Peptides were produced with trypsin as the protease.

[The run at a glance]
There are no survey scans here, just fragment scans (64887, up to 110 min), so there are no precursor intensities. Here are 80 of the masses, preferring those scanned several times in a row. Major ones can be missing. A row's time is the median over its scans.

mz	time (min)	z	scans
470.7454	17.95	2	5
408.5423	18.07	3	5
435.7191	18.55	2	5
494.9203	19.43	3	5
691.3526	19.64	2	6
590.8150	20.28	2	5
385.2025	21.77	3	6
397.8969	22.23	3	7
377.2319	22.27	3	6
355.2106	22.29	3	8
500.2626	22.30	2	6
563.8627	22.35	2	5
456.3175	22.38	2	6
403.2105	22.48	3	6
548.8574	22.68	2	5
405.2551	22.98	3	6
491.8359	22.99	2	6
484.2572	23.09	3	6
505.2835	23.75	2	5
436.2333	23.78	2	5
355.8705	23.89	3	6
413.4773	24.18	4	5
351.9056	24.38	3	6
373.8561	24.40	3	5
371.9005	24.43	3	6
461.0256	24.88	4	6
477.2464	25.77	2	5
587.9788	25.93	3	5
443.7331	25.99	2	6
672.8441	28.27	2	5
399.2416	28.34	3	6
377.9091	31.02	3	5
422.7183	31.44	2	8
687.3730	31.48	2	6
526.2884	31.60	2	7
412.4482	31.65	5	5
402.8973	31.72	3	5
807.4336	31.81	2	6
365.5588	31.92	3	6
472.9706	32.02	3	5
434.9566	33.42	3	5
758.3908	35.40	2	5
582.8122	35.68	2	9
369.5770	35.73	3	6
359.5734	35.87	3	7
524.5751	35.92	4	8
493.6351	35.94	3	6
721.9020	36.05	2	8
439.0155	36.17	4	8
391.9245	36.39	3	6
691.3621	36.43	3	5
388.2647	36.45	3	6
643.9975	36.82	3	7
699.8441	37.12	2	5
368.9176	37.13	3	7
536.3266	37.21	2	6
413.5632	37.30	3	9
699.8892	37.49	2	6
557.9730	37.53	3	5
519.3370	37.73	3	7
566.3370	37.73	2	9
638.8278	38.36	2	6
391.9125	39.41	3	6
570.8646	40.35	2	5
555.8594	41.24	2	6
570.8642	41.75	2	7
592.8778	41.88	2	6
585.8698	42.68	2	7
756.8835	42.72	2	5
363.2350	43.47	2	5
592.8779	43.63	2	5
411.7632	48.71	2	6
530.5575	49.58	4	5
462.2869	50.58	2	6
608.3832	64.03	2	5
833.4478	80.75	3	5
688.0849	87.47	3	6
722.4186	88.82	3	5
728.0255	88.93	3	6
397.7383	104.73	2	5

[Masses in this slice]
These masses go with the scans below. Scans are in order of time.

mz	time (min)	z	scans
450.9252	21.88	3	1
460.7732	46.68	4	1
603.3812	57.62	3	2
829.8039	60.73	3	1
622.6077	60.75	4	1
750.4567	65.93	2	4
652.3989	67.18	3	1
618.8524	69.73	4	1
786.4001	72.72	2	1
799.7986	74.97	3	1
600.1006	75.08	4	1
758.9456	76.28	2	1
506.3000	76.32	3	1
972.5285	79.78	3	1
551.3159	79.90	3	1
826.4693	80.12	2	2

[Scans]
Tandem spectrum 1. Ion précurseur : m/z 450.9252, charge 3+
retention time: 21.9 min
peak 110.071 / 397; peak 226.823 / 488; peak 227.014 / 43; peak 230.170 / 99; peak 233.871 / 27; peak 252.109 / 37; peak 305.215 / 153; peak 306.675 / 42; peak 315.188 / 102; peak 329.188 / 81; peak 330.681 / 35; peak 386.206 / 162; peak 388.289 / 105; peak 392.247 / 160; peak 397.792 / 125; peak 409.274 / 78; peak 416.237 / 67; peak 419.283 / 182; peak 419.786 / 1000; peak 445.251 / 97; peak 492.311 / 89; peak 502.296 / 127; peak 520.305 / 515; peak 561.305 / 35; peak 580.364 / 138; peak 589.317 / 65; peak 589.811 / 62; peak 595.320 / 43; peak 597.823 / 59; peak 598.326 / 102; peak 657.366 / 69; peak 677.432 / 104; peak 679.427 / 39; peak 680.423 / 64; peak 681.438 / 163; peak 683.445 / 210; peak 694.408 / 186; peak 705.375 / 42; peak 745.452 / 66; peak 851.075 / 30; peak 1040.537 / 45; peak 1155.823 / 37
Rank 1: unidentified

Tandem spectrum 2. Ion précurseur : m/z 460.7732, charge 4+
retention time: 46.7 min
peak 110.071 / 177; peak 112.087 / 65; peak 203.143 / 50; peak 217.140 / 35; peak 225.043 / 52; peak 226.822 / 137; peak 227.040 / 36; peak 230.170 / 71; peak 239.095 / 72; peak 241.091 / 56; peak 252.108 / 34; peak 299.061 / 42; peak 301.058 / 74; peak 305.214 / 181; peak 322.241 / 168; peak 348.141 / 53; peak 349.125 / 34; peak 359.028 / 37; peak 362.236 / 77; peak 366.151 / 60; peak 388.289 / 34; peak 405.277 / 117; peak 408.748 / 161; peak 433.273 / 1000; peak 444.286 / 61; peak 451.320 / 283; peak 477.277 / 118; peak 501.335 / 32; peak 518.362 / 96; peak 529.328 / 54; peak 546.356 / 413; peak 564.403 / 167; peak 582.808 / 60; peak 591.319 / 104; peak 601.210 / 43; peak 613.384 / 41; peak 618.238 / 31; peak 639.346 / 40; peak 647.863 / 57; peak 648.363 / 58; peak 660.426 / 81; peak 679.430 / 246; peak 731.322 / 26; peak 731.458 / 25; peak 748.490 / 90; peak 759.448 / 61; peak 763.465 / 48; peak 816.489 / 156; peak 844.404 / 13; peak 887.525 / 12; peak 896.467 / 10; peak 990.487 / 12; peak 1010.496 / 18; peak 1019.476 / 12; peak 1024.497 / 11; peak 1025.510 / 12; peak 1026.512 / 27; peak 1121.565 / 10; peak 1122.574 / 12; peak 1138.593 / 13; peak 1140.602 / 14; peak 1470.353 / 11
Rank 1: (+304.21)-QLLNNHHDLK(+304.21) - high
Assignments:
  110.071 imm. H
  252.108 internal NH
  305.214 whole tag
  366.151 internal NNH
  405.277 a1
  408.748 y4^2
  433.273 b1
  451.320 y1
  477.277 y5^2
  518.362 a2
  529.328 b2-NH3
  546.356 b2
  564.403 y2
  582.808 y7-NH3^2
  591.319 y7^2
  639.346 y8-NH3^2
  647.863 y8^2
  648.363 y8^2 M+1
  679.430 y3
  816.489 y4
  887.525 b5

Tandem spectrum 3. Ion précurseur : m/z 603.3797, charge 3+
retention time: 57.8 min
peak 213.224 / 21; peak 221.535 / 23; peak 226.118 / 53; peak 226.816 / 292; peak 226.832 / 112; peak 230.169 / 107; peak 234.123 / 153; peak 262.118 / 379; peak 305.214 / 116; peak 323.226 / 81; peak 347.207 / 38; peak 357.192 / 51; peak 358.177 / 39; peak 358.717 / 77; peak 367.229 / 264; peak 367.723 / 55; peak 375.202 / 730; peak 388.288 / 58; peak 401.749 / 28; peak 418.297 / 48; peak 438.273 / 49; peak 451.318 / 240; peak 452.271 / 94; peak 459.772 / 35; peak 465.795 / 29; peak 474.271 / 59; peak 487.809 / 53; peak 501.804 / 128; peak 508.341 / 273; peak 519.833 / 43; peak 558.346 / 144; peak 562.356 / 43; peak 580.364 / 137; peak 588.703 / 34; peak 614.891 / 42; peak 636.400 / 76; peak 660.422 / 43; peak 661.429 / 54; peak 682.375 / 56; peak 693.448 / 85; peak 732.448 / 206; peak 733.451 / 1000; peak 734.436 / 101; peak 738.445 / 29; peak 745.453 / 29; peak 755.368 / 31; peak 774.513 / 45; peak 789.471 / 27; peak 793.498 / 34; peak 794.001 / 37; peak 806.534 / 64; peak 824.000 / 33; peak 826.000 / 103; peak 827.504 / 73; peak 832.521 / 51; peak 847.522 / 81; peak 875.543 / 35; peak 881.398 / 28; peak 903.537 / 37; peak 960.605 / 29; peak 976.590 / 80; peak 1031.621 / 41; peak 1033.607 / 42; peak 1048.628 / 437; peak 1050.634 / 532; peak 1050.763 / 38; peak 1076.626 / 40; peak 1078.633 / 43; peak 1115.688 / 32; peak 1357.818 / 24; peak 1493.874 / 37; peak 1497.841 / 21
Rank 1: (+304.21)-RGVANTVLIEK(+304.21) - fairly high
Assignments:
  305.214 whole tag
  401.749 b5^2
  451.318 y1
  452.271 b6^2
  501.804 b7^2
  558.346 b8^2
  562.356 y2-H2O
  580.364 y2
  614.891 b9^2
  693.448 y3
  806.534 y4
  875.543 a6
  903.537 b6
  1115.688 b8
  1357.818 b10

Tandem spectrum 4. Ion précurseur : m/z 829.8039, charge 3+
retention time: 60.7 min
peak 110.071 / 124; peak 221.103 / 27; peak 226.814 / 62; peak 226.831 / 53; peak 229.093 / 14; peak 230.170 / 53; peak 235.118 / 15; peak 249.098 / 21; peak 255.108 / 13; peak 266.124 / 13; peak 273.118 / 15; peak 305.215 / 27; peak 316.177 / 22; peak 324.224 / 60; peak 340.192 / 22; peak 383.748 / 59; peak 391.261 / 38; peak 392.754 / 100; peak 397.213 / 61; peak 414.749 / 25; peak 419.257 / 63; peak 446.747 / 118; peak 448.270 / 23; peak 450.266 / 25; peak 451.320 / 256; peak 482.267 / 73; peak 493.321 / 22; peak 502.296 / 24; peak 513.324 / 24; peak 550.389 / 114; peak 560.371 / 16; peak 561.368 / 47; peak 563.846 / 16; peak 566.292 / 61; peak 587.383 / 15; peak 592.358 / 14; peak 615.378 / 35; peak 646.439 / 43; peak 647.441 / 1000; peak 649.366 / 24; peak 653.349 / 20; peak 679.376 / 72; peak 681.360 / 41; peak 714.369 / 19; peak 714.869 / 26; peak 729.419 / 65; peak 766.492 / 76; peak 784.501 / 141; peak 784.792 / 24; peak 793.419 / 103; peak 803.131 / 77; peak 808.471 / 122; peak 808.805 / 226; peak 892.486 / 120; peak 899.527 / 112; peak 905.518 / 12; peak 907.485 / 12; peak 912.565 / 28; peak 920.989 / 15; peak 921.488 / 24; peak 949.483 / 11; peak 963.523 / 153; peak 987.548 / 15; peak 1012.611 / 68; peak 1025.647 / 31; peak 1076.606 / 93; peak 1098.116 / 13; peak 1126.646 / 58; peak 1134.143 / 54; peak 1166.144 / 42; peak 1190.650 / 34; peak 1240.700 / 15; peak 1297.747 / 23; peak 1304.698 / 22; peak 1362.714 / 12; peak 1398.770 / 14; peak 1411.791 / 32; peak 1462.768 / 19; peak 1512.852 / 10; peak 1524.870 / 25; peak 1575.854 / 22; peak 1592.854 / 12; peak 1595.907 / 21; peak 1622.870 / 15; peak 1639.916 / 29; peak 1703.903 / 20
Rank 1: (+304.21)-NM(+15.99)INVALNNGTLQHPVK(+304.21) - high
Assignments:
  110.071 imm. H
  229.093 internal NN
  235.118 internal HP
  255.108 internal NGT-H2O
  266.124 internal QH
  273.118 internal NGT
  305.215 whole tag
  324.224 y3^2
  391.261 a1
  392.754 y4^2
  419.257 b1
  448.270 y5-NH3^2
  451.320 y1
  502.296 b2-CH4SO
  513.324 y6^2
  550.389 y2
  563.846 y7^2
  566.292 b2
  592.358 y8^2
  615.378 b3-CH4SO
  647.441 y3
  679.376 b3
  729.419 b4-CH4SO
  766.492 y4-H2O
  784.501 y4
  793.419 b4
  808.471 prec-CH4SO^3
  808.805 prec-CH4SO^3 M+1
  892.486 b5
  899.527 b6-CH4SO
  912.565 y5
  920.989 b14^2
  921.488 b14^2 M+1
  963.523 b6
  1012.611 b7-CH4SO
  1025.647 y6
  1076.606 b7
  1126.646 b8-CH4SO
  1190.650 b8
  1240.700 b9-CH4SO
  1297.747 y9
  1304.698 b9
  1398.770 b11-CH4SO
  1411.791 y10
  1462.768 b11
  1524.870 y11
  1575.854 b12
  1595.907 y12
  1639.916 b13-CH4SO
  1703.903 b13

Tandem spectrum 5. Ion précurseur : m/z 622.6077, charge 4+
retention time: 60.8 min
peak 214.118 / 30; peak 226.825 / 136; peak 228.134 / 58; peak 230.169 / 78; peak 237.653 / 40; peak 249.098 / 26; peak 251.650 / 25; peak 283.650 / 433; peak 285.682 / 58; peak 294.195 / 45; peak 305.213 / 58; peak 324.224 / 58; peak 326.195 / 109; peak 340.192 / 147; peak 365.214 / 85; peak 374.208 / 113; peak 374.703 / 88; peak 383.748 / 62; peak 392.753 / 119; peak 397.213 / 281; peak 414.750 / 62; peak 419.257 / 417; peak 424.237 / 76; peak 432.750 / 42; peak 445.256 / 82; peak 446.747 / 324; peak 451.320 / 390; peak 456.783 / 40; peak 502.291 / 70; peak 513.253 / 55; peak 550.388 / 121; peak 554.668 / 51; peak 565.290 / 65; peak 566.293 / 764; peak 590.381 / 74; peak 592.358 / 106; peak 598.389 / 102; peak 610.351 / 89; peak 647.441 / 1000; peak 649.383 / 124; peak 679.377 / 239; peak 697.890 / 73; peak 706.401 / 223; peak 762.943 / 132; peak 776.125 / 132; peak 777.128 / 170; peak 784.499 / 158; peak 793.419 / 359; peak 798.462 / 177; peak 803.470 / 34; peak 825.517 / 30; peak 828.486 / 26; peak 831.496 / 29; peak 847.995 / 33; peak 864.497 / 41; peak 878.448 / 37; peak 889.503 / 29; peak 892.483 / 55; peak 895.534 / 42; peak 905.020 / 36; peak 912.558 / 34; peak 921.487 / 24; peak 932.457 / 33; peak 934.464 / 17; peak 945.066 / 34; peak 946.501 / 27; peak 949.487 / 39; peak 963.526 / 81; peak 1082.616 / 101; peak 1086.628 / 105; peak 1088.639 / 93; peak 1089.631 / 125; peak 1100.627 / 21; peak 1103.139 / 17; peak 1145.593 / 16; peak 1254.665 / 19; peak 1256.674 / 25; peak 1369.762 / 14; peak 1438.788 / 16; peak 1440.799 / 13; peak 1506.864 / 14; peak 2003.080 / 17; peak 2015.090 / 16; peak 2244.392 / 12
The same neutral mass as scan 4, at another charge and at about the same time. Shared peaks include that scan's y1, y2, y3, y3^2, y4, y4^2, y5 and y8^2.
Rank 1: (+304.21)-NM(+15.99)INVALNNGTLQHPVK(+304.21) - high
Assignments:
  214.118 internal NV
  228.134 internal IN
  305.213 whole tag
  324.224 y3^2
  392.753 y4^2
  419.257 b1
  451.320 y1
  456.783 y5^2
  502.291 b2-CH4SO
  550.388 y2
  566.293 b2
  592.358 y8^2
  647.441 y3
  649.383 y9^2
  679.377 b3
  697.890 y10-NH3^2
  706.401 y10^2
  762.943 y11^2
  784.499 y4
  793.419 b4
  798.462 y12^2
  828.486 b5-CH4SO
  847.995 y13^2
  864.497 a5
  892.483 b5
  895.534 y5-NH3
  905.020 y14^2
  912.558 y5
  946.501 b6-NH3
  963.526 b6
  1506.864 y11-H2O

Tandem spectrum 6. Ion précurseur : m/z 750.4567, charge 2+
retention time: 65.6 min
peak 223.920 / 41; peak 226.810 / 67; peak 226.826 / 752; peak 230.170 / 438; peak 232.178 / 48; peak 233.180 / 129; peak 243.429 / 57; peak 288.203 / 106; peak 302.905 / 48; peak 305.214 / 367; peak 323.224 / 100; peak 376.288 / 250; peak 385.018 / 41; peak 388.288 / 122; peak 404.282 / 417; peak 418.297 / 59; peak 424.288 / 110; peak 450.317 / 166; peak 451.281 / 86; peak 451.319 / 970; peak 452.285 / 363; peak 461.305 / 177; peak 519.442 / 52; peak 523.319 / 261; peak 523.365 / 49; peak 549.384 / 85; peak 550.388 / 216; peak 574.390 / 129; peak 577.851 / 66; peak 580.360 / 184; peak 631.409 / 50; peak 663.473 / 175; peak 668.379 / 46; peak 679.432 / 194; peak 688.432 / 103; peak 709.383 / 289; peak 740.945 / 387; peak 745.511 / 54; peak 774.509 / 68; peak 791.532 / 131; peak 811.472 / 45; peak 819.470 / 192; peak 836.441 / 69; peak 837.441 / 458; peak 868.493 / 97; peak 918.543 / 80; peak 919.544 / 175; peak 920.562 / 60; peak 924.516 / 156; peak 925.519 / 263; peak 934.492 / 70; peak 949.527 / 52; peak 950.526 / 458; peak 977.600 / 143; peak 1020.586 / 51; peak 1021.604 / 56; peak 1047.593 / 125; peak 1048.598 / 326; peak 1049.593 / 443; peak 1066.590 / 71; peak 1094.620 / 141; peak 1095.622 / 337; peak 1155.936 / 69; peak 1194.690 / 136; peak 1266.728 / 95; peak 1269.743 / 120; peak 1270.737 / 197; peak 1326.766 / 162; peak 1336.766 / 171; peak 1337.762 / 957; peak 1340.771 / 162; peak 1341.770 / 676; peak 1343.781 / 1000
Rank 1: (+304.21)-FAGEQLVK(+304.21) - high
Assignments:
  305.214 whole tag
  424.288 a1
  451.319 y1
  452.285 b1
  523.319 b2
  550.388 y2
  663.473 y3
  709.383 b4
  774.509 y4-NH3
  791.532 y4
  837.441 b5
  950.526 b6
  977.600 y6
  1021.604 a7
  1049.593 b7

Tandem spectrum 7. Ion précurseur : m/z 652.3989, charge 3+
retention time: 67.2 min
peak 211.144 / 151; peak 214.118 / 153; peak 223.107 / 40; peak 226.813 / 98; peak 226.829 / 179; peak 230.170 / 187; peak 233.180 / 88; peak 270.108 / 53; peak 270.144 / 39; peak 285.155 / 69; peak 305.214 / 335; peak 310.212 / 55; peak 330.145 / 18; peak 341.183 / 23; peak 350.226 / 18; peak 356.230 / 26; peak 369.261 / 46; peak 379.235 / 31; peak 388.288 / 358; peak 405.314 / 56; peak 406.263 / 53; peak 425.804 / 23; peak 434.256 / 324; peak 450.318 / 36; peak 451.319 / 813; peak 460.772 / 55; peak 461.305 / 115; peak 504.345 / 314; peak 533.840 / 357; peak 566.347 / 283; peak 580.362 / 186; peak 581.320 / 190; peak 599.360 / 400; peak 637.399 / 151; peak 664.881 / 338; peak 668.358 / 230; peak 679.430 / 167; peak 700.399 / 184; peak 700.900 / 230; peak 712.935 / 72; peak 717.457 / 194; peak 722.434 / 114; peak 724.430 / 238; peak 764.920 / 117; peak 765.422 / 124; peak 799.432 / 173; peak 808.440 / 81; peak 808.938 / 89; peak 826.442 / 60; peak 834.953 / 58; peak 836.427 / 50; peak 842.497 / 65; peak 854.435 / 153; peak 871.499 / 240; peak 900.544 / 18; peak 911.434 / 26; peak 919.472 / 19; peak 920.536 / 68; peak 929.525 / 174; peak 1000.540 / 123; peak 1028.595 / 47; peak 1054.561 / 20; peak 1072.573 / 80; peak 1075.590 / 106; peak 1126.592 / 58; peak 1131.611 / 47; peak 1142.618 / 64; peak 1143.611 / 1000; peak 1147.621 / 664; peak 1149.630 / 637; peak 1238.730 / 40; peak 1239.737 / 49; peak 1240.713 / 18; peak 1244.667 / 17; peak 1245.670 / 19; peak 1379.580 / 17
Rank 1: NVAK(+304.21)PLVSYIDK(+304.21) - high
Assignments:
  214.118 b2
  285.155 b3
  305.214 whole tag
  350.226 b4-H2O^2
  451.319 y1
  566.347 y2
  679.430 y3
  717.457 b4
  842.497 y4
  929.525 y5
  1028.595 y6
  1238.730 y8
  1239.737 y8 M+1

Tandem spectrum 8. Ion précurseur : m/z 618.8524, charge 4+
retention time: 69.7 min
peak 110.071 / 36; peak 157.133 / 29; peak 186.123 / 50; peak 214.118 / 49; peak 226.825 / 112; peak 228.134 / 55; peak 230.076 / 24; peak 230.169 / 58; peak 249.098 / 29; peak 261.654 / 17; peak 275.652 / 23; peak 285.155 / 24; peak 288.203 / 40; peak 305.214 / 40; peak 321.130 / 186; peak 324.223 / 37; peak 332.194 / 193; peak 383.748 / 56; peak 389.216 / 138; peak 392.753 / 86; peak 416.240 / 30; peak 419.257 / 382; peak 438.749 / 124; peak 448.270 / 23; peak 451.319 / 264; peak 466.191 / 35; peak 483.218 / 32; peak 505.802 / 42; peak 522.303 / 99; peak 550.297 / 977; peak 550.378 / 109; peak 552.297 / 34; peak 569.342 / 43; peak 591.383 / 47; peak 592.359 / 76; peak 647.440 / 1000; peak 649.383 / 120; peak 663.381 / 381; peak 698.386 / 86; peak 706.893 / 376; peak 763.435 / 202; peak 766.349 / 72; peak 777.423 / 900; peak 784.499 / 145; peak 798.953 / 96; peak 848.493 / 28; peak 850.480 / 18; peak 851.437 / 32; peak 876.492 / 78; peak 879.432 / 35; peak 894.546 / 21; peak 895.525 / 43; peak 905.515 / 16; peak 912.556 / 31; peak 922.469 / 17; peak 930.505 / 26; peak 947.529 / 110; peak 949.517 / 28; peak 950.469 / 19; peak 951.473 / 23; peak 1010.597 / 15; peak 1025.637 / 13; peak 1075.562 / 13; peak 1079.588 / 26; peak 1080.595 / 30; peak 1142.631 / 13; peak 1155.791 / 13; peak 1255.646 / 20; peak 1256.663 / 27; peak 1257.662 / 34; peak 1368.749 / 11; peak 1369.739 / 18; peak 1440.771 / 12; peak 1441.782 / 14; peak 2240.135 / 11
Relative to scan 4, the neutral mass is about 15.01 Da lighter. Shared peaks include that scan's y1, y3, y3^2, y4, y4^2, y5, y6 and y8^2.
Rank 1: (+304.21)-NMINVALN(+0.98)NGTLQHPVK(+304.21) - medium; else (+304.21)-NMINVALNN(+0.98)GTLQHPVK(+304.21) - very low
These differ only in where the modification sits.
Assignments under the best match:
  110.071 imm. H
  186.123 internal NV-CO
  214.118 internal NV
  228.134 internal IN
  230.076 internal N(+0.98)N
  285.155 internal NVA
  305.214 whole tag
  324.223 y3^2
  392.753 y4^2
  419.257 b1
  448.270 y5-NH3^2
  451.319 y1
  522.303 a2
  550.297 b2
  592.359 y8^2
  647.440 y3
  649.383 y9^2
  663.381 b3
  698.386 y10-NH3^2
  706.893 y10^2
  763.435 y11^2
  777.423 b4
  784.499 y4
  798.953 y12^2
  848.493 y13^2
  876.492 b5
  895.525 y5-NH3
  905.515 y14^2
  912.556 y5
  930.505 b6-NH3
  947.529 b6
  1025.637 y6

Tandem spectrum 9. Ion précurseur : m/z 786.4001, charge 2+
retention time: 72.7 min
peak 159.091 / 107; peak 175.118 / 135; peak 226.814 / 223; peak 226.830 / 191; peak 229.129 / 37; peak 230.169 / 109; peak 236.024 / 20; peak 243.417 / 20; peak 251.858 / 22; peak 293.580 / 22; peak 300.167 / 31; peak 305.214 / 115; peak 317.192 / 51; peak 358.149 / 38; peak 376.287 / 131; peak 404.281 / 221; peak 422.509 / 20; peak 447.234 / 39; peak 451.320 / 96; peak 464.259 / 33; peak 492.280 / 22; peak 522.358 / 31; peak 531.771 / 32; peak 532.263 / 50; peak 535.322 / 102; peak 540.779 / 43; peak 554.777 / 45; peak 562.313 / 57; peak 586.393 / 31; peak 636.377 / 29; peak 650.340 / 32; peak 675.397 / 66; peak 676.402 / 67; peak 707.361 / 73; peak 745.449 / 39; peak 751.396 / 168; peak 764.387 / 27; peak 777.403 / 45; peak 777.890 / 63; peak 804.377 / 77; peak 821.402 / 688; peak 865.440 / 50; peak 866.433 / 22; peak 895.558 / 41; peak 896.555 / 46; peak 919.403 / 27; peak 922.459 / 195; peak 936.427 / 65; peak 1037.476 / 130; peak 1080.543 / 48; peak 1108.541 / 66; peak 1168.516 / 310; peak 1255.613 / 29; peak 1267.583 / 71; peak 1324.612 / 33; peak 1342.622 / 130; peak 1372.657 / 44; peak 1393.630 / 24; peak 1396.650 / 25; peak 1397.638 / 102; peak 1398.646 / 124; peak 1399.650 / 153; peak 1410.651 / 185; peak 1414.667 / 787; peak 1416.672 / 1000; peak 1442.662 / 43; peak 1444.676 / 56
Rank 1: (+304.21)-VMTDNGWFAAR - high
Assignments:
  159.091 imm. W
  175.118 y1
  229.129 y2-NH3
  300.167 y3-NH3
  305.214 whole tag
  317.192 y3
  358.149 internal NGW
  376.287 a1
  404.281 b1
  447.234 y4-NH3
  464.259 y4
  535.322 b2
  650.340 y5
  707.361 y6
  751.396 b4
  777.890 prec-NH3^2
  804.377 y7-NH3
  821.402 y7
  865.440 b5
  919.403 y8-NH3
  922.459 b6
  936.427 y8
  1037.476 y9
  1080.543 a7
  1108.541 b7
  1168.516 y10
  1255.613 b8

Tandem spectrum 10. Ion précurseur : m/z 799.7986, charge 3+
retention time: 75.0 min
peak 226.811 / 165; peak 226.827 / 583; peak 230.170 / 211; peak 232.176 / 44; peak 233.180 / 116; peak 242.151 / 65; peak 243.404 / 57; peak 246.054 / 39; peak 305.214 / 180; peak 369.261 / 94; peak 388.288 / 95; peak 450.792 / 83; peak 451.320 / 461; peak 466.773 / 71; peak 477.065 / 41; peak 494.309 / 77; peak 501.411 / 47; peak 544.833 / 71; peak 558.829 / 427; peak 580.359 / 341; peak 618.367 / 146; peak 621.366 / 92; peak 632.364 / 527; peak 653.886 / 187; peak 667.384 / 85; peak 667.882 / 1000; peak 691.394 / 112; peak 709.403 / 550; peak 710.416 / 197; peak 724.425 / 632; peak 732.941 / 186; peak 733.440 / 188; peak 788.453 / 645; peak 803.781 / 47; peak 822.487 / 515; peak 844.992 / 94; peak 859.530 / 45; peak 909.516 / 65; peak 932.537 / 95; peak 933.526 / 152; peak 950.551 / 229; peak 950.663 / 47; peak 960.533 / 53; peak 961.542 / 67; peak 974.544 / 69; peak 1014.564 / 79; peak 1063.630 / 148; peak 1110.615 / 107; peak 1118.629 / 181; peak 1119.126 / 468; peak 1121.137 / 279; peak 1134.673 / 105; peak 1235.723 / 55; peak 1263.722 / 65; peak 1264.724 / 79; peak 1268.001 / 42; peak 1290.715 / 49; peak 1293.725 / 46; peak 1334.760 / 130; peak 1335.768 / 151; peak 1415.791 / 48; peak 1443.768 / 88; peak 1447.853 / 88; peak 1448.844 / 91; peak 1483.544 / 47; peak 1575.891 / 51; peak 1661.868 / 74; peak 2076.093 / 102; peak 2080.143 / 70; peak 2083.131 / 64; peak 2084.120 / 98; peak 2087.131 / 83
Rank 1: (+304.21)-K(+304.21)YSEFALQLEEK(+304.21) - high
Assignments:
  242.151 internal LQ
  305.214 whole tag
  369.261 b1^2
  450.792 b2^2
  451.320 y1
  466.773 y5-H2O^2
  494.309 b3^2
  558.829 b4^2
  580.359 y2
  632.364 b5^2
  667.882 b6^2
  691.394 y3-H2O
  709.403 y3
  724.425 b7^2
  788.453 b8^2
  822.487 y4
  844.992 b9^2
  909.516 b10^2
  932.537 y5-H2O
  933.526 y5-NH3
  950.551 y5
  1063.630 y6
  1134.673 y7
  1235.723 a5
  1263.722 b5
  1264.724 b5 M+1
  1334.760 b6
  1335.768 b6 M+1
  1447.853 b7
  1575.891 b8

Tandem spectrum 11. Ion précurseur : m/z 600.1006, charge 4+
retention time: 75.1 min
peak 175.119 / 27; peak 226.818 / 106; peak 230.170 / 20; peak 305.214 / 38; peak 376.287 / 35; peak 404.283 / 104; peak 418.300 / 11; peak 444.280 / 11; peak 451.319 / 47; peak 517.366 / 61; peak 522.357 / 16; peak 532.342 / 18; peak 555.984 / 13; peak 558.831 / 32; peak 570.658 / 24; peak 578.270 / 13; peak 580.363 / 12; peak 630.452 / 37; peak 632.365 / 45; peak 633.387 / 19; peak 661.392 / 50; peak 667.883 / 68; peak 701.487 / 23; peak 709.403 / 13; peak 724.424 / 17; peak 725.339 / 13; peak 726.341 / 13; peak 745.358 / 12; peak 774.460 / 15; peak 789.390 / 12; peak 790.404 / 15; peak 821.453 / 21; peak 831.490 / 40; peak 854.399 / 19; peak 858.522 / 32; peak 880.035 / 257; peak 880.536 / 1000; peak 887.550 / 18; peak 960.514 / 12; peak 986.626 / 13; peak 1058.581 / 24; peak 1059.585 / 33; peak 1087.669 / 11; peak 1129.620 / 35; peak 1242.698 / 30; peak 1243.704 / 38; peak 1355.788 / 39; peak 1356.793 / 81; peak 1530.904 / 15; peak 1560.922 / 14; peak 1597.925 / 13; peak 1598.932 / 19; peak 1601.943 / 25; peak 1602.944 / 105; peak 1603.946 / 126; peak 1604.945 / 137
The same neutral mass as scan 10, at another charge and at about the same time. Recurring here: that scan's b4^2, b5^2, b6^2, b7^2, y1, y2 and y3.
Rank 1: (+304.21)-K(+304.21)YSEFALQLEEK(+304.21) - fairly high
Assignments:
  305.214 whole tag
  451.319 y1
  558.831 b4^2
  580.363 y2
  632.365 b5^2
  667.883 b6^2
  709.403 y3
  724.424 b7^2

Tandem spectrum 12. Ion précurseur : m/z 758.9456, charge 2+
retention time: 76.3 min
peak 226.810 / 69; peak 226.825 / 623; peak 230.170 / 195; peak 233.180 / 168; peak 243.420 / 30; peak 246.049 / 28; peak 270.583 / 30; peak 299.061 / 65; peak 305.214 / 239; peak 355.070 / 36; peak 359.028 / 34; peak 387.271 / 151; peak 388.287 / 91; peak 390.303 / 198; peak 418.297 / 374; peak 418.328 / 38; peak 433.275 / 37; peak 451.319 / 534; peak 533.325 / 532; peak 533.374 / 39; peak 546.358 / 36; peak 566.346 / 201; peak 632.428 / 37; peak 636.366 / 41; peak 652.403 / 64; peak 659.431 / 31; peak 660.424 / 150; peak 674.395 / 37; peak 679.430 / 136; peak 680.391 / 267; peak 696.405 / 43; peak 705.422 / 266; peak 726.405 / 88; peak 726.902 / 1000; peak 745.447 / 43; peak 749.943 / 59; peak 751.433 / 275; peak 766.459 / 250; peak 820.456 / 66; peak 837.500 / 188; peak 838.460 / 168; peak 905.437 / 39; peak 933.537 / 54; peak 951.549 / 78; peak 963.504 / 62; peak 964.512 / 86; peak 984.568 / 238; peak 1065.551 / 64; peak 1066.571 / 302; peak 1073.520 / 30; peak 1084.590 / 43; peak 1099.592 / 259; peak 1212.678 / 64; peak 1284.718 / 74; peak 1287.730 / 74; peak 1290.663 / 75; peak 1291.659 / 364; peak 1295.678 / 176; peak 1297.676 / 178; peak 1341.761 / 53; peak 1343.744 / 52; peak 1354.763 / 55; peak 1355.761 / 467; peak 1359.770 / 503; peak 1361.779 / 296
Rank 1: (+304.21)-IDFASLDK(+304.21) - high
Assignments:
  305.214 whole tag
  390.303 a1
  418.297 b1
  451.319 y1
  533.325 b2
  566.346 y2
  652.403 a3
  679.430 y3
  680.391 b3
  749.943 prec-H2O^2
  751.433 b4
  766.459 y4
  820.456 b5-H2O
  837.500 y5
  838.460 b5
  933.537 b6-H2O
  951.549 b6
  984.568 y6
  1066.571 b7
  1099.592 y7

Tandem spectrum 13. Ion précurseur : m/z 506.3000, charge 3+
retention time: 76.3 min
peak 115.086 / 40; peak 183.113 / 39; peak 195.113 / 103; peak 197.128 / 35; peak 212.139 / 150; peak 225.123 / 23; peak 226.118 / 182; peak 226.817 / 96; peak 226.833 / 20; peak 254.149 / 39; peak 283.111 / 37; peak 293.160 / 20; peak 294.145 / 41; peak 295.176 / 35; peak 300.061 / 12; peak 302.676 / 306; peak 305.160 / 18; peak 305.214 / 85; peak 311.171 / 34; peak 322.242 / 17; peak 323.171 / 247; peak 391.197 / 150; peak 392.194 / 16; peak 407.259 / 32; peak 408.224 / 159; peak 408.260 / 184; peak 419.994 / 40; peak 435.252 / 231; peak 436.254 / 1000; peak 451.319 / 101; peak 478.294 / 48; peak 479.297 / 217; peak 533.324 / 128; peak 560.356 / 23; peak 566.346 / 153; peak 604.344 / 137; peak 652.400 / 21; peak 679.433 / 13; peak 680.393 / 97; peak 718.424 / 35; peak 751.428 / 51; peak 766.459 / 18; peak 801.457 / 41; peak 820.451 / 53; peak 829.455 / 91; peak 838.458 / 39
The same neutral mass as scan 12, in a different charge state and at about the same time. Recurring here: that scan's b2, b3, b4, b5, y1, y2, y3 and y4.
Rank 1: (+304.21)-IDFASLDK(+304.21) - fairly high
Assignments:
  305.214 whole tag
  451.319 y1
  533.324 b2
  566.346 y2
  652.400 a3
  679.433 y3
  680.393 b3
  751.428 b4
  766.459 y4
  820.451 b5-H2O
  838.458 b5

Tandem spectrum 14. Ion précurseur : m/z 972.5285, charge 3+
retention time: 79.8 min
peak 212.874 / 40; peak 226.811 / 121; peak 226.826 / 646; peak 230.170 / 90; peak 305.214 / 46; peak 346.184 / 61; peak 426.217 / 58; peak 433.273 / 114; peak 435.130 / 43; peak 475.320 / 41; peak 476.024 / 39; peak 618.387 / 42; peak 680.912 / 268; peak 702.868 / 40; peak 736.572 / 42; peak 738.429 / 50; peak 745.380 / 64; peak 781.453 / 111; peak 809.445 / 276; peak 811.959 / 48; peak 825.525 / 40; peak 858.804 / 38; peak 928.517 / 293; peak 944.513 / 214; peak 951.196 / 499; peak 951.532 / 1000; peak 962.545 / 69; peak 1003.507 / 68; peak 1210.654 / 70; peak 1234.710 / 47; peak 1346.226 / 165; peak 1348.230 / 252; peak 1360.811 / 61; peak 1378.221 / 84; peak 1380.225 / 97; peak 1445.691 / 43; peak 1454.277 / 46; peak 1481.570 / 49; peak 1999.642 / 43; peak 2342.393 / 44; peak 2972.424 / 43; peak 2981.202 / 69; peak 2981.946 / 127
Rank 1: (+304.21)-QGM(+15.99)VDESLLFDK(+304.21)PATSLIGNR - fairly high
Assignments:
  305.214 whole tag
  346.184 y3
  433.273 b1
  680.912 y10^2
  738.429 y11^2
  811.959 y12^2
  928.517 y9
  951.196 prec-CH4SO^3
  951.532 prec-CH4SO^3 M+1
  1360.811 y10

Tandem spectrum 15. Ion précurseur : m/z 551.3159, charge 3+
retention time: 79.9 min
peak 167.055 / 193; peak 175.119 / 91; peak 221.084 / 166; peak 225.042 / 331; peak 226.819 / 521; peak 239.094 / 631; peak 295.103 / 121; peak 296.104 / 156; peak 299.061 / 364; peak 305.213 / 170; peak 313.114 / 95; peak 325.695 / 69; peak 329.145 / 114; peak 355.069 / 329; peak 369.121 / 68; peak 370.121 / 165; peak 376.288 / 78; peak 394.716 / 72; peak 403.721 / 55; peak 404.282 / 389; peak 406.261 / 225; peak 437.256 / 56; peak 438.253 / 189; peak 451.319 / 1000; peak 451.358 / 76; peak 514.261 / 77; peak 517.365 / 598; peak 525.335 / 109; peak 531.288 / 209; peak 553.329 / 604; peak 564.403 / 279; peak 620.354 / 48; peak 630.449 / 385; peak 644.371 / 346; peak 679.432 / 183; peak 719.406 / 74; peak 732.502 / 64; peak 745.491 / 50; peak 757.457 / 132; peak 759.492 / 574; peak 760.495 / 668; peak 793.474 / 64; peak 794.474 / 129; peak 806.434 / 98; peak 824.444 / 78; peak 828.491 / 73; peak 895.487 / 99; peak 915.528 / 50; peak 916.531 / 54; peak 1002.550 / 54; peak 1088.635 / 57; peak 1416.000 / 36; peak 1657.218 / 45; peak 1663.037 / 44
Rank 1: (+304.21)-TFPSSAILNLER - high
Assignments:
  175.119 y1
  305.213 whole tag
  406.261 b1
  514.261 y4-NH3
  525.335 a2
  531.288 y4
  553.329 b2
  644.371 y5
  719.406 b4-H2O
  757.457 y6
  806.434 b5-H2O
  824.444 b5
  828.491 y7
  895.487 b6
  915.528 y8
  916.531 y8 M+1
  1002.550 y9

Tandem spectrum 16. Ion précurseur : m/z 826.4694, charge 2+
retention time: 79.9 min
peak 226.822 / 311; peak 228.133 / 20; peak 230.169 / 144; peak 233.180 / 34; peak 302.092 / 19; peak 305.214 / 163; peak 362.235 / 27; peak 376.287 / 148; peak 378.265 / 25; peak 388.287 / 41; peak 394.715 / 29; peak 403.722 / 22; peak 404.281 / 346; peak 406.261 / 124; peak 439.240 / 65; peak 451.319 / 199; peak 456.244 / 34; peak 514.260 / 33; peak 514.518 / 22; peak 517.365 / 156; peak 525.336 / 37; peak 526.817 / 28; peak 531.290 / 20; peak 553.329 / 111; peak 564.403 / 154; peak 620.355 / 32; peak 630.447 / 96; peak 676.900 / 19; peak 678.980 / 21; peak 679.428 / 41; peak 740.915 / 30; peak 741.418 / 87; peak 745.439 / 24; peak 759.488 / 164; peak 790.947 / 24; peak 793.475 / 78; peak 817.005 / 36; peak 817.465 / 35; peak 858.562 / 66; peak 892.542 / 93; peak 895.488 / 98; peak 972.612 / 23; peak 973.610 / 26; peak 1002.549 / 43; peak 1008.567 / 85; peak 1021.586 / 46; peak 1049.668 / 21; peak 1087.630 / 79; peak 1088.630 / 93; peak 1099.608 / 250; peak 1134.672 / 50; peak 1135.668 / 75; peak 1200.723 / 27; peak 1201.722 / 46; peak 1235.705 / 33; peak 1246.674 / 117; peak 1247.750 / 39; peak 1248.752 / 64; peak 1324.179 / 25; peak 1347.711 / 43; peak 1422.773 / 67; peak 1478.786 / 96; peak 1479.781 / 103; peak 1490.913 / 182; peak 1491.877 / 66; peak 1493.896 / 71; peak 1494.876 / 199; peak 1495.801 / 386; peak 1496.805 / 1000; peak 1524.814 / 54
Same neutral mass as scan 15, in a different charge state and at about the same time. The peaks in common include scan 15's b1, b2, b6, y4 and y9.
Rank 1: (+304.21)-TFPSSAILNLER - high
Assignments:
  305.214 whole tag
  378.265 a1
  406.261 b1
  514.260 y4-NH3
  525.336 a2
  531.290 y4
  553.329 b2
  817.465 prec-H2O^2
  895.488 b6
  1002.549 y9
  1008.567 b7
  1099.608 y10
  1246.674 y11
Likely interfering peptide: (+304.21)-VILEVNDLK(+304.21)/2 at m/z 826.02, with y1 451.319, b2 517.365, y2 564.403, b3 630.447, y3 679.428, b4 759.488, y4 793.475, b5 858.562, y5 892.542, y6 1021.586, b7 1087.630, y7 1134.672, y8 1247.750

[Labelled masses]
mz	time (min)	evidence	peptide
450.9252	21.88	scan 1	unlabelled
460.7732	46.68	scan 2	(+304.21)-QLLNNHHDLK(+304.21)
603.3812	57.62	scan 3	(+304.21)-RGVANTVLIEK(+304.21)
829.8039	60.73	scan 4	(+304.21)-NM(+15.99)INVALNNGTLQHPVK(+304.21)
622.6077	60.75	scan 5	(+304.21)-NM(+15.99)INVALNNGTLQHPVK(+304.21)
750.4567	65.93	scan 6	(+304.21)-FAGEQLVK(+304.21)
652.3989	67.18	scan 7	NVAK(+304.21)PLVSYIDK(+304.21)
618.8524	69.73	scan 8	(+304.21)-NMINVALN(+0.98)NGTLQHPVK(+304.21) (site uncertain)
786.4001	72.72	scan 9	(+304.21)-VMTDNGWFAAR
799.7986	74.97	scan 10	(+304.21)-K(+304.21)YSEFALQLEEK(+304.21)
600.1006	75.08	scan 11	(+304.21)-K(+304.21)YSEFALQLEEK(+304.21)
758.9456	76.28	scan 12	(+304.21)-IDFASLDK(+304.21)
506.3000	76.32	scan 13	(+304.21)-IDFASLDK(+304.21)
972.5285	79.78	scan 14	(+304.21)-QGM(+15.99)VDESLLFDK(+304.21)PATSLIGNR
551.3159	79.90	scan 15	(+304.21)-TFPSSAILNLER
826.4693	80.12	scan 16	(+304.21)-TFPSSAILNLER